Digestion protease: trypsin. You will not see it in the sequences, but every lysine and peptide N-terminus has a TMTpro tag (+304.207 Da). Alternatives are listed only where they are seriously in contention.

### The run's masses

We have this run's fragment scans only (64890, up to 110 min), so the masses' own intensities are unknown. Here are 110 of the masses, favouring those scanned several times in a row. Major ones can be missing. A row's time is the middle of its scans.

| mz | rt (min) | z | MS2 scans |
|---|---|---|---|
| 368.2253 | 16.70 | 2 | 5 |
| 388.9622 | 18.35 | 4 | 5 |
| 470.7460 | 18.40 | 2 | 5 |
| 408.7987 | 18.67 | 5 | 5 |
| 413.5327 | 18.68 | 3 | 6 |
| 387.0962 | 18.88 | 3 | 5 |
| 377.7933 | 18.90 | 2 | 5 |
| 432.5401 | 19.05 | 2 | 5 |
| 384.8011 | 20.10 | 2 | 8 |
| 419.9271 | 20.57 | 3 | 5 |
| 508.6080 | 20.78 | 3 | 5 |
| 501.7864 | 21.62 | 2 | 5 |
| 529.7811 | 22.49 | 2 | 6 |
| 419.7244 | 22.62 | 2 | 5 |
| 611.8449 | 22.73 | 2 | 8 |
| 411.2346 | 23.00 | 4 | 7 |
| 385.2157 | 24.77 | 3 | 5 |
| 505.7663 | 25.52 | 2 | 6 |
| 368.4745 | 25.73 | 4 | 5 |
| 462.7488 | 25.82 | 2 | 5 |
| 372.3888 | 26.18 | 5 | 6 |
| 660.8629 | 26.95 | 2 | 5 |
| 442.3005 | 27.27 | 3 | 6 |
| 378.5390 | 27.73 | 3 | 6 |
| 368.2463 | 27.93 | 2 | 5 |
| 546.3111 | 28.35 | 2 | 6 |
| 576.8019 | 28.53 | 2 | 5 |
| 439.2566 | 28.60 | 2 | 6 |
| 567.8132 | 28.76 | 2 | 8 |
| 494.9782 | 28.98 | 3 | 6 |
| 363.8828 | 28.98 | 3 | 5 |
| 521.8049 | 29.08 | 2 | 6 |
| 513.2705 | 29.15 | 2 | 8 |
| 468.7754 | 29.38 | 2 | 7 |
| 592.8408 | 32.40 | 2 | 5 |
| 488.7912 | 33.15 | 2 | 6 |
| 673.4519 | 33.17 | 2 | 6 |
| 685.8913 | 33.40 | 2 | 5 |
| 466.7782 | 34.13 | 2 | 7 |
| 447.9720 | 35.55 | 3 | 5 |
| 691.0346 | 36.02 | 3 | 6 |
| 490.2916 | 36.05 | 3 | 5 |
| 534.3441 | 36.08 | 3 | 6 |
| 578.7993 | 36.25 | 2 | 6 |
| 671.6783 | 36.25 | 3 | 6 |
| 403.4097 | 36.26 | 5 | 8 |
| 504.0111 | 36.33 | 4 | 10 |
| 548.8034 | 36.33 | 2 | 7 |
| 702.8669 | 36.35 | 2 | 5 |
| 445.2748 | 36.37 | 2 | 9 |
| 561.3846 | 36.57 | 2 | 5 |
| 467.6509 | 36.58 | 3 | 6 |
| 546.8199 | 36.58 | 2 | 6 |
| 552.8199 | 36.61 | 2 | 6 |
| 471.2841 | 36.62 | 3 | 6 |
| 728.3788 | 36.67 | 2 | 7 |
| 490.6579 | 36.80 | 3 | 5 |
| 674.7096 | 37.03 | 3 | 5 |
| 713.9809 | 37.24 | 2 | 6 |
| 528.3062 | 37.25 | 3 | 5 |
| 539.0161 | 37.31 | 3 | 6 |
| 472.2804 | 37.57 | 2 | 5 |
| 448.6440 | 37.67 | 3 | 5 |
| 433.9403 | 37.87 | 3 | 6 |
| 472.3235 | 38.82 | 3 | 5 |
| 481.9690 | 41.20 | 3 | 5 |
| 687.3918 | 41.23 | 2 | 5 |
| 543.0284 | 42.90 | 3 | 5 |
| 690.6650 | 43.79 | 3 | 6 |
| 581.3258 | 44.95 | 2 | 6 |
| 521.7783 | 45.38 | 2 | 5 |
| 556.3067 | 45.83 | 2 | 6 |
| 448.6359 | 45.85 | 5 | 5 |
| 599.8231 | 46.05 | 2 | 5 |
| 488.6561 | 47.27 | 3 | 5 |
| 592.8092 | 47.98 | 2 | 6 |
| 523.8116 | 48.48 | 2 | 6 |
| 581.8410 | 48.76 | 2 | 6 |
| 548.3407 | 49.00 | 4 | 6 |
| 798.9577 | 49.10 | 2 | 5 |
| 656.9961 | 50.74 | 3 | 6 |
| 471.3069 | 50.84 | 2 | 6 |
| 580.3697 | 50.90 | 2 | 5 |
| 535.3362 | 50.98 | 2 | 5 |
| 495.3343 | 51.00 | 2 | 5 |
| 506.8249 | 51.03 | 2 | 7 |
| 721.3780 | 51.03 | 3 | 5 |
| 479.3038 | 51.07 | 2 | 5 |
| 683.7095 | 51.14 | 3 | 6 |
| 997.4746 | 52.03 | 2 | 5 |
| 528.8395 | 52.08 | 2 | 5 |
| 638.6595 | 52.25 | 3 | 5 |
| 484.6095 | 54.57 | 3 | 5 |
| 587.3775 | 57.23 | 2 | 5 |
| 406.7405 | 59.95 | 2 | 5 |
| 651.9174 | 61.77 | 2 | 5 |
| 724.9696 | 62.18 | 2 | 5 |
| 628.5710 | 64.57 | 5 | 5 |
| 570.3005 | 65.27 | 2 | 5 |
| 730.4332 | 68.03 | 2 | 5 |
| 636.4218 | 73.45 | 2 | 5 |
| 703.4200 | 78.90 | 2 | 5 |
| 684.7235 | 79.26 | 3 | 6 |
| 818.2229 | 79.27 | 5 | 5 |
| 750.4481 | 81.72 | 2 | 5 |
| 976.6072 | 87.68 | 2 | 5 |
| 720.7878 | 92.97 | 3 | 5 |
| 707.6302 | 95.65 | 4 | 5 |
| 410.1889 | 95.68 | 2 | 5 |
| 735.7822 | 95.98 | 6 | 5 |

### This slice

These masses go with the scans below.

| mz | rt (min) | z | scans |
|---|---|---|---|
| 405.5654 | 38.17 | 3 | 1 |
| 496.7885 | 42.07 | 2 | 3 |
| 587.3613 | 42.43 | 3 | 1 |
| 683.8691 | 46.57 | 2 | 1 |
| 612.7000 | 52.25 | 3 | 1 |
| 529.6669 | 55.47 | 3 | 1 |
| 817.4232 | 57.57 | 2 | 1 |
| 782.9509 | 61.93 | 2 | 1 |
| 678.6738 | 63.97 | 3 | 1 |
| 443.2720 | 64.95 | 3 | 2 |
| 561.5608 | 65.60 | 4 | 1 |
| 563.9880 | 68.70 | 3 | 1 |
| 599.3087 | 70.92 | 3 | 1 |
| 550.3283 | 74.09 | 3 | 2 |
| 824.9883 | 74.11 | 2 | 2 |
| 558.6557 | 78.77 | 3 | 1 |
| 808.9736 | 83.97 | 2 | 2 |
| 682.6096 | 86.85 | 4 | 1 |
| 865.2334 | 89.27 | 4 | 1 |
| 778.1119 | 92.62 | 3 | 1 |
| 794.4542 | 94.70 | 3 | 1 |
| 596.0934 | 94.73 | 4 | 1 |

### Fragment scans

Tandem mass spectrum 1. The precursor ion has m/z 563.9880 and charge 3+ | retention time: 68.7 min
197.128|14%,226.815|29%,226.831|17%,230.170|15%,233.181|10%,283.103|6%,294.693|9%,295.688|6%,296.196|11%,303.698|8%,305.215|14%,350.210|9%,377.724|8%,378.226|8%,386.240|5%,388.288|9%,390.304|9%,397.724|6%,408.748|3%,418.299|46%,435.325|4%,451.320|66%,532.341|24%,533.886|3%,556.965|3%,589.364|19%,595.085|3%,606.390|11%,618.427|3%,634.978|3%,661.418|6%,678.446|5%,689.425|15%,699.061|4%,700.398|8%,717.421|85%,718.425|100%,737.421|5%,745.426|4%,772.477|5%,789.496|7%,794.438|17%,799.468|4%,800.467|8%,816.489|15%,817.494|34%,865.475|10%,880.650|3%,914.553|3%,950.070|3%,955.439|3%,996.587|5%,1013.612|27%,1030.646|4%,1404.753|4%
Interpretation: IDGFGAM(ox)NLK, confident, 99%
Annotated peaks: [(305.215, "cleaved tag"), (390.304, "a1"), (418.299, "b1"), (451.320, "y1"), (661.418, "y3-NH3"), (678.446, "y3"), (737.421, "b4"), (794.438, "b5"), (865.475, "b6")]

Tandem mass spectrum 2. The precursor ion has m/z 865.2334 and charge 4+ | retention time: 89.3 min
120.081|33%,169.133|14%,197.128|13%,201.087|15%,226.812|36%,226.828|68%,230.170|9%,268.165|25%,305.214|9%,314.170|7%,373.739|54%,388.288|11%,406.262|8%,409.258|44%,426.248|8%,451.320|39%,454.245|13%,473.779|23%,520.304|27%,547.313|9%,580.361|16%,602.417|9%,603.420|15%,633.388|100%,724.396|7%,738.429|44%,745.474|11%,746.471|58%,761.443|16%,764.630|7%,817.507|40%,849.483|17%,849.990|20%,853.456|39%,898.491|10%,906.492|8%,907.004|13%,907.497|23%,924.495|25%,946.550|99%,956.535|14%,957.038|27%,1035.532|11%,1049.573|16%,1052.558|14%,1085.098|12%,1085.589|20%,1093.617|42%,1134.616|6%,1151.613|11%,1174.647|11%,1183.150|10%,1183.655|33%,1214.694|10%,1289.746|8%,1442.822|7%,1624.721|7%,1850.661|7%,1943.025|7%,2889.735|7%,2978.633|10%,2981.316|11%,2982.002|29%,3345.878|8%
Interpretation: TNILAEFPVAWVDKNVQAN(deam)GTEK, confident, 99%
Annotated peaks: [(120.081, "F immonium"), (169.133, "internal PV-CO"), (197.128, "internal PV"), (201.087, "internal AE"), (268.165, "internal PVA"), (305.214, "cleaved tag"), (314.170, "internal LAE"), (406.262, "b1"), (451.320, "y1"), (454.245, "internal PVAW"), (520.304, "b2"), (580.361, "y2"), (633.388, "b3"), (738.429, "y4"), (746.471, "b4"), (761.443, "internal VDKN"), (817.507, "b5"), (849.483, "y10(2+)"), (849.990, "y10(2+) isotope"), (853.456, "y5"), (898.491, "y11-NH3(2+)"), (906.492, "y6-H2O"), (907.004, "y11(2+)"), (924.495, "y6"), (946.550, "b6"), (956.535, "y12(2+)"), (957.038, "y12(2+) isotope"), (1035.532, "y7-NH3"), (1049.573, "y13(2+)"), (1052.558, "y7"), (1085.098, "y14(2+)"), (1093.617, "b7"), (1134.616, "y15(2+)"), (1151.613, "y8"), (1174.647, "y16-NH3(2+)"), (1183.150, "y16(2+)"), (1289.746, "b9")]

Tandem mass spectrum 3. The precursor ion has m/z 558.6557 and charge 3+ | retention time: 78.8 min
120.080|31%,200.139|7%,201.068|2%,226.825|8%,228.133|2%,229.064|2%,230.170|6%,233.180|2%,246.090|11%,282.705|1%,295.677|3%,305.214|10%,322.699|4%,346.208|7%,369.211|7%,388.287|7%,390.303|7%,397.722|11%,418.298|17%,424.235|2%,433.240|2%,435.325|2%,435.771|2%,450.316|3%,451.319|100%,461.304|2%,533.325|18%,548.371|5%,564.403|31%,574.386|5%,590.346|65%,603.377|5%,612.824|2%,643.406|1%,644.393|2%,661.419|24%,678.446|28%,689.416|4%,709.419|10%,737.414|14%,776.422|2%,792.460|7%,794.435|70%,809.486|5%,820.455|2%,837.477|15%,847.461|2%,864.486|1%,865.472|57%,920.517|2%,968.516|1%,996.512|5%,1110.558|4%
Against scan 1, this peptide measures about 16.00 Da lighter. Recurring here: that scan's b1, b4, b5, b6, y1 and y3.
Interpretation: IDGFGAMNLK, confident, 99%
Annotated peaks: [(120.080, "F immonium"), (200.139, "internal NL-CO"), (228.133, "internal NL"), (246.090, "internal MN"), (282.705, "y2(2+)"), (305.214, "cleaved tag"), (390.303, "a1"), (418.298, "b1"), (451.319, "y1"), (533.325, "b2"), (564.403, "y2"), (590.346, "b3"), (661.419, "y3-NH3"), (678.446, "y3"), (709.419, "a4"), (737.414, "b4"), (776.422, "b5-H2O"), (792.460, "y4-NH3"), (794.435, "b5"), (809.486, "y4"), (837.477, "precursor(2+)"), (847.461, "b6-H2O"), (865.472, "b6"), (920.517, "y6-NH3"), (968.516, "a7"), (996.512, "b7"), (1110.558, "b8")]

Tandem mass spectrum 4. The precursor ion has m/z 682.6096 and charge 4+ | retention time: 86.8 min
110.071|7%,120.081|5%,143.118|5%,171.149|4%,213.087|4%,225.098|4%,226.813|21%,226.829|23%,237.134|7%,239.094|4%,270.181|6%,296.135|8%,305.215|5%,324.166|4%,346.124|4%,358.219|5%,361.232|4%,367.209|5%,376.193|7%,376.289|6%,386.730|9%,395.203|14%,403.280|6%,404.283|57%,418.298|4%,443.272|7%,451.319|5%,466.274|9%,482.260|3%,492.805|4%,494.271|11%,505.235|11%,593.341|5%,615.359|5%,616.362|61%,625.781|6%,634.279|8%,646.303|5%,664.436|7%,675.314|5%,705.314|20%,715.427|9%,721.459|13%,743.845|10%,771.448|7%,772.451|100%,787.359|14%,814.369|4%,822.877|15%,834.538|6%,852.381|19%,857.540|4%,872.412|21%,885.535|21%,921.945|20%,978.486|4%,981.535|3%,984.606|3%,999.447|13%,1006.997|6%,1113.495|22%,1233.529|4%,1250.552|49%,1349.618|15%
Interpretation: VPDVGIVVASHVHNFFAEESNR, confident, 99%
Annotated peaks: [(110.071, "H immonium"), (120.081, "F immonium"), (213.087, "internal PD"), (225.098, "internal SH"), (237.134, "internal HV"), (270.181, "internal VGI"), (296.135, "internal ASH"), (305.215, "cleaved tag"), (324.166, "internal SHV"), (346.124, "internal EES"), (376.193, "y3"), (376.289, "a1"), (395.203, "internal VASH"), (404.283, "b1"), (482.260, "internal PDVGI"), (505.235, "y4"), (616.362, "b3"), (625.781, "y10(2+)"), (634.279, "y5"), (675.314, "y11(2+)"), (705.314, "y6"), (715.427, "b4"), (743.845, "y12(2+)"), (772.451, "b5"), (787.359, "y13(2+)"), (814.369, "y14-NH3(2+)"), (822.877, "y14(2+)"), (852.381, "y7"), (857.540, "a6"), (872.412, "y15(2+)"), (885.535, "b6"), (921.945, "y16(2+)"), (978.486, "y17(2+)"), (984.606, "b7"), (999.447, "y8"), (1006.997, "y18(2+)"), (1113.495, "y9"), (1233.529, "y10-NH3"), (1250.552, "y10"), (1349.618, "y11")]

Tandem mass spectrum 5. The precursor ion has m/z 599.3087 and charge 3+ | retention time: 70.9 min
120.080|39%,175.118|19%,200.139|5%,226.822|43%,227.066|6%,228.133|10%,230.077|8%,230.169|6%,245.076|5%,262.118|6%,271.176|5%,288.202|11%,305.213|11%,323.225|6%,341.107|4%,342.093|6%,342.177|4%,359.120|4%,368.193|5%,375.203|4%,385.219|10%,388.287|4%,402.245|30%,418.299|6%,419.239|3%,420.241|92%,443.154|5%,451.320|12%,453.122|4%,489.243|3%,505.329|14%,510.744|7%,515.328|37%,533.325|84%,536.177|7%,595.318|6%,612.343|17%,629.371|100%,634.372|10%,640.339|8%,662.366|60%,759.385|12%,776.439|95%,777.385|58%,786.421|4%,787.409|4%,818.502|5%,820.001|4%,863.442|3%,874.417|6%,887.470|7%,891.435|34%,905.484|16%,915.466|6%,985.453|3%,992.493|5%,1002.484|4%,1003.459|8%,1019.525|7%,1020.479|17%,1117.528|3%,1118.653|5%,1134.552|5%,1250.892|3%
Interpretation: DIEDNEFNLNIR, confident, 99%
Annotated peaks: [(120.080, "F immonium"), (175.118, "y1"), (200.139, "internal NL-CO"), (227.066, "internal ED-H2O"), (228.133, "internal NL"), (230.077, "internal DN"), (245.076, "internal ED"), (262.118, "internal FN"), (271.176, "y2-NH3"), (288.202, "y2"), (305.213, "cleaved tag"), (341.107, "internal EDN-H2O"), (342.177, "internal NLN"), (359.120, "internal EDN"), (375.203, "internal FNL"), (385.219, "y3-NH3"), (402.245, "y3"), (420.241, "b1"), (489.243, "internal FNLN"), (505.329, "a2"), (515.328, "y4"), (533.325, "b2"), (612.343, "y5-NH3"), (629.371, "y5"), (634.372, "a3"), (662.366, "b3"), (759.385, "b4-H2O"), (776.439, "y6"), (863.442, "a5"), (874.417, "b5-NH3"), (887.470, "y7-H2O"), (891.435, "b5"), (905.484, "y7"), (1003.459, "b6-NH3"), (1019.525, "y8"), (1020.479, "b6"), (1117.528, "y9-NH3"), (1134.552, "y9")]

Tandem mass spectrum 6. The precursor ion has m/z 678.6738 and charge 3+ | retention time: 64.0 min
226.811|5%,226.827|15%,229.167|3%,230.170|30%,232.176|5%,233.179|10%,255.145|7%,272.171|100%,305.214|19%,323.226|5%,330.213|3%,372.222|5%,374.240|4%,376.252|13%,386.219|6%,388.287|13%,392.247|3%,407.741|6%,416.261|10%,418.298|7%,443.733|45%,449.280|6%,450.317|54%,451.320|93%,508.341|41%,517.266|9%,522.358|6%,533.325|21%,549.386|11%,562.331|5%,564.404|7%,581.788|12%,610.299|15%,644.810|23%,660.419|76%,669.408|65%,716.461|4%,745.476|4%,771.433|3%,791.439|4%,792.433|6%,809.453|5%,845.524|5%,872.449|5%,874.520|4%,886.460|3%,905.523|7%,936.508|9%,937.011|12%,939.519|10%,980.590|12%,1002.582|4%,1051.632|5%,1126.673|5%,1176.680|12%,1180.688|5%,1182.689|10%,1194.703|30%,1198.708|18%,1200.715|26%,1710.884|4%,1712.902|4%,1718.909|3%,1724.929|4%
Interpretation: IDTHDFEGSIEVDPR, confident, 99%
Annotated peaks: [(255.145, "y2-NH3"), (272.171, "y2"), (305.214, "cleaved tag"), (386.219, "b4(2+)"), (418.298, "b1"), (443.733, "b5(2+)"), (517.266, "b6(2+)"), (533.325, "b2"), (581.788, "b7(2+)"), (610.299, "b8(2+)"), (644.810, "b9-H2O(2+)"), (771.433, "b4"), (872.449, "y8"), (886.460, "b5")]

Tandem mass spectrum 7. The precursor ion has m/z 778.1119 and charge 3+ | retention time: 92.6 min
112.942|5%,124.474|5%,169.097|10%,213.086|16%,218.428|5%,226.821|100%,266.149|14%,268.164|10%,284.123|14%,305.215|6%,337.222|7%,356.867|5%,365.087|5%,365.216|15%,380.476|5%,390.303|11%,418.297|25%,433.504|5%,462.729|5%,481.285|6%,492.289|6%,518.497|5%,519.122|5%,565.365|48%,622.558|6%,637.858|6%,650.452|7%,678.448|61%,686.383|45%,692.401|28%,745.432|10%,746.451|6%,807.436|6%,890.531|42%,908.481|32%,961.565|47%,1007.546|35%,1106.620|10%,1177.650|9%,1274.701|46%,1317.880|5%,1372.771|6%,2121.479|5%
Interpretation: IFLPDAPPAVVTDTVGFIR, confident, 99%
Annotated peaks: [(169.097, "internal AP"), (213.086, "internal PD"), (266.149, "internal APP"), (268.164, "internal PAV"), (284.123, "internal PDA"), (305.215, "cleaved tag"), (365.216, "internal PPAV"), (390.303, "a1"), (418.297, "b1"), (492.289, "y4"), (565.365, "b2"), (637.858, "y12(2+)"), (650.452, "a3"), (678.448, "b3"), (686.383, "y13(2+)"), (692.401, "y6"), (807.436, "y7"), (890.531, "b5"), (908.481, "y8"), (961.565, "b6"), (1007.546, "y9"), (1106.620, "y10"), (1177.650, "y11"), (1274.701, "y12")]

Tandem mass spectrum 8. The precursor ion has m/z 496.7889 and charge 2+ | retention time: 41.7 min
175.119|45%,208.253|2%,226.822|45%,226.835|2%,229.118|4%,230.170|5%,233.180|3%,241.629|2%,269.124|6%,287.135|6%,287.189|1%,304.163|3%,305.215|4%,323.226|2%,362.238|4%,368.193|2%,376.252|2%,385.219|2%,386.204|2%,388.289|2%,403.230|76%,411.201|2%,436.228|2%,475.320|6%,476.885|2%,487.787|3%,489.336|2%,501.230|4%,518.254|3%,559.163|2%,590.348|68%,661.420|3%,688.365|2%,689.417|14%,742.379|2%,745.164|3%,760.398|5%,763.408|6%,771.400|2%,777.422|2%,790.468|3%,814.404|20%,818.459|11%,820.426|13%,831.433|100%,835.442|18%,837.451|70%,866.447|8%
Interpretation: no confident match

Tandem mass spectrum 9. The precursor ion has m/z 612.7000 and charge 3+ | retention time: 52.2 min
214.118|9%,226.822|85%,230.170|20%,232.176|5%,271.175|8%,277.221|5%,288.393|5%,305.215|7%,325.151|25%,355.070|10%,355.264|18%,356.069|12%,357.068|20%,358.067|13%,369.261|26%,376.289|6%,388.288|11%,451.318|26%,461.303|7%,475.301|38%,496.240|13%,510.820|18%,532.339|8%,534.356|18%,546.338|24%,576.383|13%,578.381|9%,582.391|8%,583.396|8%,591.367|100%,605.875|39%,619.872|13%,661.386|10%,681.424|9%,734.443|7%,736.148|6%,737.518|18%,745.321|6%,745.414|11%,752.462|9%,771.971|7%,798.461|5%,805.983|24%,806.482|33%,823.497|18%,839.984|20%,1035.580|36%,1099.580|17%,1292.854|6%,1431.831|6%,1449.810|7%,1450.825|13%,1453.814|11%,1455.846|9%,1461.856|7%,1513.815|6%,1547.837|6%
Interpretation: KPN(deam)AAFM(ox)K, confident, 98%
Annotated peaks: [(305.215, "cleaved tag"), (369.261, "b1(2+)"), (451.318, "y1"), (475.301, "b3(2+)"), (510.820, "b4(2+)"), (534.356, "y2-CH4SO"), (546.338, "b5(2+)"), (591.367, "precursor-CH4SO(3+)"), (619.872, "b6(2+)"), (681.424, "y3-CH4SO"), (737.518, "b1"), (752.462, "y4-CH4SO"), (823.497, "y5-CH4SO"), (1035.580, "y7-CH4SO"), (1099.580, "y7")]

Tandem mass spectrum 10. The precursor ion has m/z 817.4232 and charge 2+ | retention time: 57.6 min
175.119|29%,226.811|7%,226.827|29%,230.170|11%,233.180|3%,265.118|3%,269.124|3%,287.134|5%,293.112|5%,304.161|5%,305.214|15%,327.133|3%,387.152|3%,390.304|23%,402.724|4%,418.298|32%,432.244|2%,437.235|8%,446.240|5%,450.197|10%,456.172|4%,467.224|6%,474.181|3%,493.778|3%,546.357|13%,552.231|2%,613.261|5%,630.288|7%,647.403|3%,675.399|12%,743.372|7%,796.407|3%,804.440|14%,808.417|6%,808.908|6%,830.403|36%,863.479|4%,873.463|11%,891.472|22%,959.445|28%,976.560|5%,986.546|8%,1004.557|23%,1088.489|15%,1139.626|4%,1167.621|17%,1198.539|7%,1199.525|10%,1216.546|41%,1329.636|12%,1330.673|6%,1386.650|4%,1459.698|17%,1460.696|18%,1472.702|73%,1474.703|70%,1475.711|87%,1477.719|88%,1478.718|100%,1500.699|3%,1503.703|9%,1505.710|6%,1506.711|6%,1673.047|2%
Interpretation: IQEESLYYER, confident, 99%
Annotated peaks: [(175.119, "y1"), (287.134, "y2-NH3"), (304.161, "y2"), (305.214, "cleaved tag"), (387.152, "internal QEE"), (390.304, "a1"), (418.298, "b1"), (450.197, "y3-NH3"), (456.172, "internal YYE"), (467.224, "y3"), (474.181, "internal QEES"), (546.357, "b2"), (613.261, "y4-NH3"), (630.288, "y4"), (647.403, "a3"), (675.399, "b3"), (743.372, "y5"), (804.440, "b4"), (808.417, "precursor-H2O(2+)"), (808.908, "precursor-NH3(2+)"), (830.403, "y6"), (863.479, "a5"), (873.463, "b5-H2O"), (891.472, "b5"), (959.445, "y7"), (976.560, "a6"), (986.546, "b6-H2O"), (1004.557, "b6"), (1088.489, "y8"), (1139.626, "a7"), (1167.621, "b7"), (1198.539, "y9-H2O"), (1199.525, "y9-NH3"), (1216.546, "y9"), (1330.673, "b8")]

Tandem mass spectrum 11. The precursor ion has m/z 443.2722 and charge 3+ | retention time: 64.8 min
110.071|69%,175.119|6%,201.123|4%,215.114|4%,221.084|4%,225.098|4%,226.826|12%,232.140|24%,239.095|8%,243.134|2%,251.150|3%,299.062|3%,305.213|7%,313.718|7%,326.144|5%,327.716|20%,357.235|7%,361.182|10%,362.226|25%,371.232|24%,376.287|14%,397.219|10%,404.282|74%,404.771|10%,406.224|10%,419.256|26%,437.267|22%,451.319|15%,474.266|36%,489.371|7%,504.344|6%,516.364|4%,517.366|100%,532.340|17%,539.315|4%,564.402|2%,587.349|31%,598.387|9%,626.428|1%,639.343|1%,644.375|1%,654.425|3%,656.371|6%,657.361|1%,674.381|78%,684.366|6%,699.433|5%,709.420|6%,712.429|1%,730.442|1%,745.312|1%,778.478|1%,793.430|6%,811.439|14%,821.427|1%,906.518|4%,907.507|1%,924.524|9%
Interpretation: VLHSILEGR, confident, 99%
Annotated peaks: [(110.071, "H immonium"), (175.119, "y1"), (201.123, "internal SI"), (215.114, "y2-NH3"), (225.098, "internal HS"), (232.140, "y2"), (243.134, "internal LE"), (251.150, "internal LH"), (305.213, "cleaved tag"), (327.716, "b3(2+)"), (361.182, "y3"), (362.226, "b4-H2O(2+)"), (371.232, "b4(2+)"), (376.287, "a1"), (397.219, "y7-H2O(2+)"), (404.282, "b1"), (406.224, "y7(2+)"), (437.267, "precursor-H2O(3+)"), (474.266, "y4"), (489.371, "a2"), (517.366, "b2"), (587.349, "y5"), (626.428, "a3"), (654.425, "b3"), (656.371, "y6-H2O"), (657.361, "y6-NH3"), (674.381, "y6"), (793.430, "y7-H2O"), (811.439, "y7"), (906.518, "y8-H2O"), (924.524, "y8")]

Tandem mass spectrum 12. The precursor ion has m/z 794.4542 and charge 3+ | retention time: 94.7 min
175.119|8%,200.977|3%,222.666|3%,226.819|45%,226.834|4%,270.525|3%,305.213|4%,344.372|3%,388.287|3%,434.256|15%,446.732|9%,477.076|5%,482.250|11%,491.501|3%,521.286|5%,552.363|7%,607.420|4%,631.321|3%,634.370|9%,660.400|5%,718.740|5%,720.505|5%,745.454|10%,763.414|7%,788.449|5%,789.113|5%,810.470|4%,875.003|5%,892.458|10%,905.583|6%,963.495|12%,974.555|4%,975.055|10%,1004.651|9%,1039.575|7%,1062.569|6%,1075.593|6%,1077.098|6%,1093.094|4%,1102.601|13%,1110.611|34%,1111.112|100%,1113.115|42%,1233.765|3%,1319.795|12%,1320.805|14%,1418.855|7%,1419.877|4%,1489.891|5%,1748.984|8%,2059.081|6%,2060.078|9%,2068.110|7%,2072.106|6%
Interpretation: ESIEEAVSEVVNALKR, confident, 99%
Annotated peaks: [(175.119, "y1"), (305.213, "cleaved tag"), (434.256, "b1"), (521.286, "b2"), (552.363, "y7(2+)"), (607.420, "y2"), (634.370, "b3"), (660.400, "y9(2+)"), (720.505, "y3"), (745.454, "y11(2+)"), (763.414, "b4"), (788.449, "precursor-H2O(3+)"), (892.458, "b5"), (905.583, "y5"), (963.495, "b6"), (974.555, "y15(2+)"), (1004.651, "y6"), (1062.569, "b7"), (1319.795, "y9"), (1320.805, "y9 isotope"), (1418.855, "y10"), (1489.891, "y11")]

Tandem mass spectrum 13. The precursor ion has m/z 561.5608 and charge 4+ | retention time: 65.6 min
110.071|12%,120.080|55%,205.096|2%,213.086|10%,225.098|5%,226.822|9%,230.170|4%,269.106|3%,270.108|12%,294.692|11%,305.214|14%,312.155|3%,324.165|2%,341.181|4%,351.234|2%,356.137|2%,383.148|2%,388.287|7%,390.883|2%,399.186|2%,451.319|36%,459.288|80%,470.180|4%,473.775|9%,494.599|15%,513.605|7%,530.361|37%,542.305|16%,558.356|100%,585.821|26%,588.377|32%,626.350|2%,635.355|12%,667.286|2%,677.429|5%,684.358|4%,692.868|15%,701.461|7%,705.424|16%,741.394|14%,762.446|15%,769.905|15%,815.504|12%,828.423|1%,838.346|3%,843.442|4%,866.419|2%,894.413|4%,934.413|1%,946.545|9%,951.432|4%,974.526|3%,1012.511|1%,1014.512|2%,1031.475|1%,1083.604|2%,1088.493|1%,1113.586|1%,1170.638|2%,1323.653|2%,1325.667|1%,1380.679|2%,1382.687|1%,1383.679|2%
Interpretation: PGVFGPDVSHMNLHK, confident, 99%
Annotated peaks: [(110.071, "H immonium"), (120.080, "F immonium"), (205.096, "internal FG"), (213.086, "internal PD"), (225.098, "internal SH"), (269.106, "internal HM"), (270.108, "internal GPD"), (294.692, "y2(2+)"), (305.214, "cleaved tag"), (312.155, "internal PDV"), (324.165, "internal VSH"), (351.234, "y3(2+)"), (356.137, "internal SHM"), (383.148, "internal HMN"), (390.883, "y7(3+)"), (399.186, "internal PDVS"), (451.319, "y1"), (459.288, "b2"), (470.180, "internal SHMN"), (473.775, "y5(2+)"), (494.599, "y10(3+)"), (513.605, "y11(3+)"), (530.361, "a3"), (542.305, "y6(2+)"), (558.356, "b3"), (585.821, "y7(2+)"), (588.377, "y2"), (626.350, "y8-H2O(2+)"), (635.355, "y8(2+)"), (667.286, "internal PDVSHM"), (677.429, "a4"), (684.358, "y9-NH3(2+)"), (692.868, "y9(2+)"), (701.461, "y3"), (705.424, "b4"), (741.394, "y10(2+)"), (762.446, "b5"), (769.905, "y11(2+)"), (815.504, "y4"), (828.423, "b13(2+)"), (843.442, "y12(2+)"), (946.545, "y5"), (974.526, "b7"), (1083.604, "y6"), (1170.638, "y7")]

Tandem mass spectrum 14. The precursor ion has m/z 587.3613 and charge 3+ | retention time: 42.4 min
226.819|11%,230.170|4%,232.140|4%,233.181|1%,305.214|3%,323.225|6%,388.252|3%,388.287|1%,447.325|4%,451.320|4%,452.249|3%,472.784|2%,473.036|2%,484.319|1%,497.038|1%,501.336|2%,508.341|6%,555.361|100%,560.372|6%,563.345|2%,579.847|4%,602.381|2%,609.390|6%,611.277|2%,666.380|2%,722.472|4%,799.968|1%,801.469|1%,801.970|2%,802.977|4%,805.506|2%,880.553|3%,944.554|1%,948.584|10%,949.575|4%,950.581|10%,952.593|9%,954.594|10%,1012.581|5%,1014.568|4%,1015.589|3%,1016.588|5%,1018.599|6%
Interpretation: no peptide assigned

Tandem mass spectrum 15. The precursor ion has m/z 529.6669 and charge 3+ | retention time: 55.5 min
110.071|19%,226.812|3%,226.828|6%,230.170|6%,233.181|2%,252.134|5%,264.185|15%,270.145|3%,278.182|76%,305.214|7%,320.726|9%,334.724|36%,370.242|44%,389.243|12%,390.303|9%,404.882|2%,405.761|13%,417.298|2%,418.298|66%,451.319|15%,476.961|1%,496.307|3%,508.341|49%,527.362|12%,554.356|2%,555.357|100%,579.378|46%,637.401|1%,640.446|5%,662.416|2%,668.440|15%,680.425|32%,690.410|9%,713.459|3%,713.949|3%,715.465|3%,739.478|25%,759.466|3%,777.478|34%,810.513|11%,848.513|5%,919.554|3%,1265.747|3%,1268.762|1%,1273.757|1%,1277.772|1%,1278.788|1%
Interpretation: LHIAAPTAGK, confident, 99%
Annotated peaks: [(110.071, "H immonium"), (252.134, "internal APT-H2O"), (270.145, "internal APT"), (278.182, "b2(2+)"), (305.214, "cleaved tag"), (334.724, "b3(2+)"), (370.242, "b4(2+)"), (389.243, "y5(2+)"), (390.303, "a1"), (405.761, "b5(2+)"), (418.298, "b1"), (451.319, "y1"), (508.341, "y2"), (527.362, "a2"), (555.357, "b2"), (579.378, "y3"), (640.446, "a3"), (662.416, "y4-H2O"), (668.440, "b3"), (680.425, "y4"), (739.478, "b4"), (759.466, "y5-H2O"), (777.478, "y5"), (810.513, "b5"), (848.513, "y6"), (919.554, "y7")]

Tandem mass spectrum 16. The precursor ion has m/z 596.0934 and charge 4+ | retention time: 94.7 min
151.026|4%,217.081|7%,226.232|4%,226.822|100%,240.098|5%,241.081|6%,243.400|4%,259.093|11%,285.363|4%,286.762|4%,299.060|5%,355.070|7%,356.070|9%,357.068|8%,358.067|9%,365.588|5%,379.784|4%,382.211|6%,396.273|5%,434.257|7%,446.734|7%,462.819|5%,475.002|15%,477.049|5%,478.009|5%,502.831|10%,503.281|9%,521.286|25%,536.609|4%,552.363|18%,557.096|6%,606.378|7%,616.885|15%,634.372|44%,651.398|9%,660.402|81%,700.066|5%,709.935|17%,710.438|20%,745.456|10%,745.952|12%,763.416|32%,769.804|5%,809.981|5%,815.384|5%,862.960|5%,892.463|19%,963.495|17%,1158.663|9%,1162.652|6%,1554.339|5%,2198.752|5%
The same neutral mass as scan 12, in a different charge state and at about the same time. The peaks in common include that scan's b2, b3, b4, b5, b6, y7(2+), y9(2+) and y11(2+).
Interpretation: ESIEEAVSEVVNALKR, confident, 99%
Annotated peaks: [(217.081, "internal SE"), (241.081, "internal EE-H2O"), (259.093, "internal EE"), (396.273, "y4(2+)"), (434.257, "b1"), (502.831, "y6(2+)"), (503.281, "b2-H2O"), (521.286, "b2"), (552.363, "y7(2+)"), (606.378, "a3"), (616.885, "y8(2+)"), (634.372, "b3"), (651.398, "y9-H2O(2+)"), (660.402, "y9(2+)"), (709.935, "y10(2+)"), (710.438, "y10(2+) isotope"), (745.456, "y11(2+)"), (745.952, "y11(2+) isotope"), (763.416, "b4"), (809.981, "y12(2+)"), (892.463, "b5"), (963.495, "b6")]

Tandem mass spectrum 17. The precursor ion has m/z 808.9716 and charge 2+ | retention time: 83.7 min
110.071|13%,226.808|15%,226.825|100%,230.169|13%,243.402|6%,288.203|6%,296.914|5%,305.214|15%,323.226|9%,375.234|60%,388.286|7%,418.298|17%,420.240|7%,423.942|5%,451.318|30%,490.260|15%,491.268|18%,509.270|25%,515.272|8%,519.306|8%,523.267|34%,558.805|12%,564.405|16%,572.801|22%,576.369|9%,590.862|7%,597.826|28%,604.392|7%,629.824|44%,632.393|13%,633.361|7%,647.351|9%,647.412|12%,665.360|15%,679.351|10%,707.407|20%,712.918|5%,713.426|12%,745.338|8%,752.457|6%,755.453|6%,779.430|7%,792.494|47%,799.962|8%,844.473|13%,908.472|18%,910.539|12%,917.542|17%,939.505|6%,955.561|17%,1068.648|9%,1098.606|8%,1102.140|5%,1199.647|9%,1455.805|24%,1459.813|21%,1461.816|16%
Interpretation: LTGMPIPLN(deam)SLR, confident, 99%
Annotated peaks: [(288.203, "y2"), (305.214, "cleaved tag"), (375.234, "y3"), (418.298, "b1"), (490.260, "y4"), (576.369, "b3"), (707.407, "b4"), (799.962, "precursor-H2O(2+)"), (910.539, "y8"), (917.542, "b6"), (1098.606, "y10"), (1199.647, "y11")]

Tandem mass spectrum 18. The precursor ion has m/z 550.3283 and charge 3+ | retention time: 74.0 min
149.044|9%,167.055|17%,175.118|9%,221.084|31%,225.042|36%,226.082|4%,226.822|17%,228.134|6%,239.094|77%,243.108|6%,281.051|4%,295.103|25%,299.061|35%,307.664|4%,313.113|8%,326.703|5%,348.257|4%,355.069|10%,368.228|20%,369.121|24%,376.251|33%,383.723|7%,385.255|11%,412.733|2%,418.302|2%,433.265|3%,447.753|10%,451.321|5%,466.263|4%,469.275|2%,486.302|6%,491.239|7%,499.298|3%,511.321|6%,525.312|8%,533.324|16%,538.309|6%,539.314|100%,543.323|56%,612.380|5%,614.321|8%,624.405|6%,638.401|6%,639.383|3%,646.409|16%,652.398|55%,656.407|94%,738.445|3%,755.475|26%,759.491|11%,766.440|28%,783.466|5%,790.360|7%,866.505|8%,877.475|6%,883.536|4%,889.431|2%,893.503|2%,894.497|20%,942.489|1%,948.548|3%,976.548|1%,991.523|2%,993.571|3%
Interpretation: AYLNQVIGTPIR, confident, 99%
Annotated peaks: [(175.118, "y1"), (228.134, "internal LN"), (243.108, "internal NQ"), (348.257, "a1"), (368.228, "y3-NH3"), (376.251, "b1"), (385.255, "y3"), (433.265, "y8-H2O(2+)"), (469.275, "y4-NH3"), (486.302, "y4"), (511.321, "a2"), (525.312, "y5-H2O"), (539.314, "b2"), (543.323, "y5"), (624.405, "a3"), (638.401, "y6-H2O"), (639.383, "y6-NH3"), (652.398, "b3"), (656.407, "y6"), (738.445, "y7-NH3"), (755.475, "y7"), (766.440, "b4"), (866.505, "y8-NH3"), (877.475, "b5-NH3"), (883.536, "y8"), (894.497, "b5"), (976.548, "b6-NH3"), (993.571, "b6")]

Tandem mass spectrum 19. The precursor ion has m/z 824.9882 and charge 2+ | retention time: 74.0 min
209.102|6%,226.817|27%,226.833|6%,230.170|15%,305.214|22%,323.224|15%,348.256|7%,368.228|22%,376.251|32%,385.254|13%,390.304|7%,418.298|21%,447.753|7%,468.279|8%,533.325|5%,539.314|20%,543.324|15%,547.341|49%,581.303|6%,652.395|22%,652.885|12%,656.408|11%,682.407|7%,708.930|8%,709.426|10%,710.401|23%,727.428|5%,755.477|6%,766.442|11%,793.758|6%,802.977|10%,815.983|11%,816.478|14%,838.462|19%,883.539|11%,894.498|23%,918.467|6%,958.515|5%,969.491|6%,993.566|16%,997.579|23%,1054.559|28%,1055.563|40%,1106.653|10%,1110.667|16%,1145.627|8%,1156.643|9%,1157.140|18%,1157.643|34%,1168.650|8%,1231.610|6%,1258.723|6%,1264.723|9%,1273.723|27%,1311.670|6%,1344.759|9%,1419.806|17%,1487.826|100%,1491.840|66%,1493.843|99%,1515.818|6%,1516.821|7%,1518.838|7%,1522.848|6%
Same neutral mass as scan 18, in a different charge state and at about the same time. Recurring here: that scan's b4, b5, b6, y3, y5, y6, y7 and y8.
Interpretation: AYLNQVIGTPIR, confident, 99%
Annotated peaks: [(305.214, "cleaved tag"), (348.256, "a1"), (368.228, "y3-NH3"), (376.251, "b1"), (385.254, "y3"), (539.314, "b2"), (543.324, "y5"), (652.395, "b3"), (656.408, "y6"), (755.477, "y7"), (766.442, "b4"), (815.983, "precursor-H2O(2+)"), (816.478, "precursor-NH3(2+)"), (883.539, "y8"), (894.498, "b5"), (993.566, "b6"), (997.579, "y9"), (1106.653, "b7"), (1110.667, "y10"), (1264.723, "b9"), (1273.723, "y11")]

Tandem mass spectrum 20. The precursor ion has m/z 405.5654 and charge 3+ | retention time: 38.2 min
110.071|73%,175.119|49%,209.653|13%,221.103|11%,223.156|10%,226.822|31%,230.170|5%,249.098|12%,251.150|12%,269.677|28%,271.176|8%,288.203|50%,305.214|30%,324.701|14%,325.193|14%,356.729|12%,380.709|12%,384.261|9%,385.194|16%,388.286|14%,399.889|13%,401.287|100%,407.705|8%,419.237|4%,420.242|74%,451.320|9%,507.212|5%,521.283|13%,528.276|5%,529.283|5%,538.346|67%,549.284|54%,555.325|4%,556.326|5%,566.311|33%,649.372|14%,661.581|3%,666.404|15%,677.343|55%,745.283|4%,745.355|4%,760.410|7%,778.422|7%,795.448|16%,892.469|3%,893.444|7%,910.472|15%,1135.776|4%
Interpretation: DEQHLLR, confident, 99%
Annotated peaks: [(110.071, "H immonium"), (175.119, "y1"), (223.156, "internal HL-CO"), (251.150, "internal HL"), (269.677, "y4(2+)"), (271.176, "y2-NH3"), (288.203, "y2"), (305.214, "cleaved tag"), (325.193, "y5-NH3(2+)"), (384.261, "y3-NH3"), (399.889, "precursor-NH3(3+)"), (401.287, "y3"), (407.705, "b4(2+)"), (420.242, "b1"), (538.346, "y4"), (549.284, "b2"), (649.372, "y5-NH3"), (666.404, "y5"), (677.343, "b3"), (778.422, "y6-NH3"), (795.448, "y6")]

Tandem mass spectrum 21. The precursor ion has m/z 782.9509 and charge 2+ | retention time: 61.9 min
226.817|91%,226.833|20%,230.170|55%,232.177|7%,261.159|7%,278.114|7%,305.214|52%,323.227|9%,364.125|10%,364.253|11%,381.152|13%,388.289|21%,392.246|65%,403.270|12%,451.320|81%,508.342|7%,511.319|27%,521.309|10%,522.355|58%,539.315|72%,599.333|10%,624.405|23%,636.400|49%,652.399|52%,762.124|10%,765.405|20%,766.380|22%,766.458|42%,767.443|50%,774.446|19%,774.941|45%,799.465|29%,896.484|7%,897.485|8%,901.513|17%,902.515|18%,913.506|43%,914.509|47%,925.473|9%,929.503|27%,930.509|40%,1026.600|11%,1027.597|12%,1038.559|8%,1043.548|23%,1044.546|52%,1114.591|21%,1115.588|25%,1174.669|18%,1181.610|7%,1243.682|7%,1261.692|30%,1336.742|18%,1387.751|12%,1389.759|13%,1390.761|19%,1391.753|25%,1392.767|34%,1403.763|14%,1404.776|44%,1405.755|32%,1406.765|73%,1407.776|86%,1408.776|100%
Interpretation: SFINYNAK, confident, 99%
Annotated peaks: [(305.214, "cleaved tag"), (364.253, "a1"), (392.246, "b1"), (451.320, "y1"), (511.319, "a2"), (521.309, "b2-H2O"), (522.355, "y2"), (539.315, "b2"), (624.405, "a3"), (636.400, "y3"), (652.399, "b3"), (774.446, "precursor-NH3(2+)"), (799.465, "y4"), (896.484, "y5-NH3"), (901.513, "a5"), (902.515, "a5 isotope"), (913.506, "y5"), (914.509, "y5 isotope"), (929.503, "b5"), (1043.548, "b6"), (1114.591, "b7"), (1115.588, "b7 isotope")]

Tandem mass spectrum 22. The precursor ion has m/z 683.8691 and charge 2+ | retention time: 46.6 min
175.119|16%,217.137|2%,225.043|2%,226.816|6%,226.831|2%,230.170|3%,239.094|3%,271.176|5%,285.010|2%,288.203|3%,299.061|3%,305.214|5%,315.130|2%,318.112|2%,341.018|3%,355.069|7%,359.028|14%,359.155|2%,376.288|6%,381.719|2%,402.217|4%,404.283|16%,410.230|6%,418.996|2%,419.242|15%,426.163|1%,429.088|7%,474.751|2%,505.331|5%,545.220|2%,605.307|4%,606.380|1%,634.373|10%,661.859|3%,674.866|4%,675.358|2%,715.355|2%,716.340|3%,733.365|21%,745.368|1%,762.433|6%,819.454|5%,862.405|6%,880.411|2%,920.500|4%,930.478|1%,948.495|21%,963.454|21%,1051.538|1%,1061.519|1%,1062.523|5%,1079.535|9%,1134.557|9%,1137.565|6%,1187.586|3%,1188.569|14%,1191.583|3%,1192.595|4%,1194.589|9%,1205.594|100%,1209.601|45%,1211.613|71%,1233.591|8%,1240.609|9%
Interpretation: VTEQGEMIR, confident, 99%
Annotated peaks: [(175.119, "y1"), (271.176, "y2-NH3"), (288.203, "y2"), (305.214, "cleaved tag"), (315.130, "internal EQG"), (318.112, "internal GEM"), (359.155, "internal TEQ"), (376.288, "a1"), (402.217, "y3-NH3"), (404.283, "b1"), (419.242, "y3"), (505.331, "b2"), (605.307, "y5"), (606.380, "a3"), (634.373, "b3"), (674.866, "precursor-H2O(2+)"), (675.358, "precursor-NH3(2+)"), (715.355, "y6-H2O"), (716.340, "y6-NH3"), (733.365, "y6"), (762.433, "b4"), (819.454, "b5"), (862.405, "y7"), (920.500, "a6"), (930.478, "b6-H2O"), (948.495, "b6"), (963.454, "y8"), (1051.538, "a7"), (1061.519, "b7-H2O"), (1079.535, "b7")]

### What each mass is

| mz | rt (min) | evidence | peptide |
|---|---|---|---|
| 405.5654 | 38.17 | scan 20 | DEQHLLR |
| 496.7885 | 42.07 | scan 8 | unknown |
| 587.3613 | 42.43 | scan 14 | unknown |
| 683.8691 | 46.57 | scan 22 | VTEQGEMIR |
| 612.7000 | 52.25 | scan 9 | KPN(deam)AAFM(ox)K |
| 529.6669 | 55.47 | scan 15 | LHIAAPTAGK |
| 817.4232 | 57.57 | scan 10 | IQEESLYYER |
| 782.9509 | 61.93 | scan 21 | SFINYNAK |
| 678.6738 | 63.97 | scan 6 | IDTHDFEGSIEVDPR |
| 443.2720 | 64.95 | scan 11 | VLHSILEGR |
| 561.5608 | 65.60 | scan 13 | PGVFGPDVSHMNLHK |
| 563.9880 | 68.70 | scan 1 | IDGFGAM(ox)NLK |
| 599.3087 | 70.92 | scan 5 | DIEDNEFNLNIR |
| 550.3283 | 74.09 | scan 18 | AYLNQVIGTPIR |
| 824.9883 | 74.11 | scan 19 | AYLNQVIGTPIR |
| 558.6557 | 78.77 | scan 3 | IDGFGAMNLK |
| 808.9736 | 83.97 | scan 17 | LTGMPIPLN(deam)SLR |
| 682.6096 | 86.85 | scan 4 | VPDVGIVVASHVHNFFAEESNR |
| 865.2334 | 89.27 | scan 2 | TNILAEFPVAWVDKNVQAN(deam)GTEK |
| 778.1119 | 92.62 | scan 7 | IFLPDAPPAVVTDTVGFIR |
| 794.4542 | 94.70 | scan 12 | ESIEEAVSEVVNALKR |
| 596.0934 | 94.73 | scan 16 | ESIEEAVSEVVNALKR |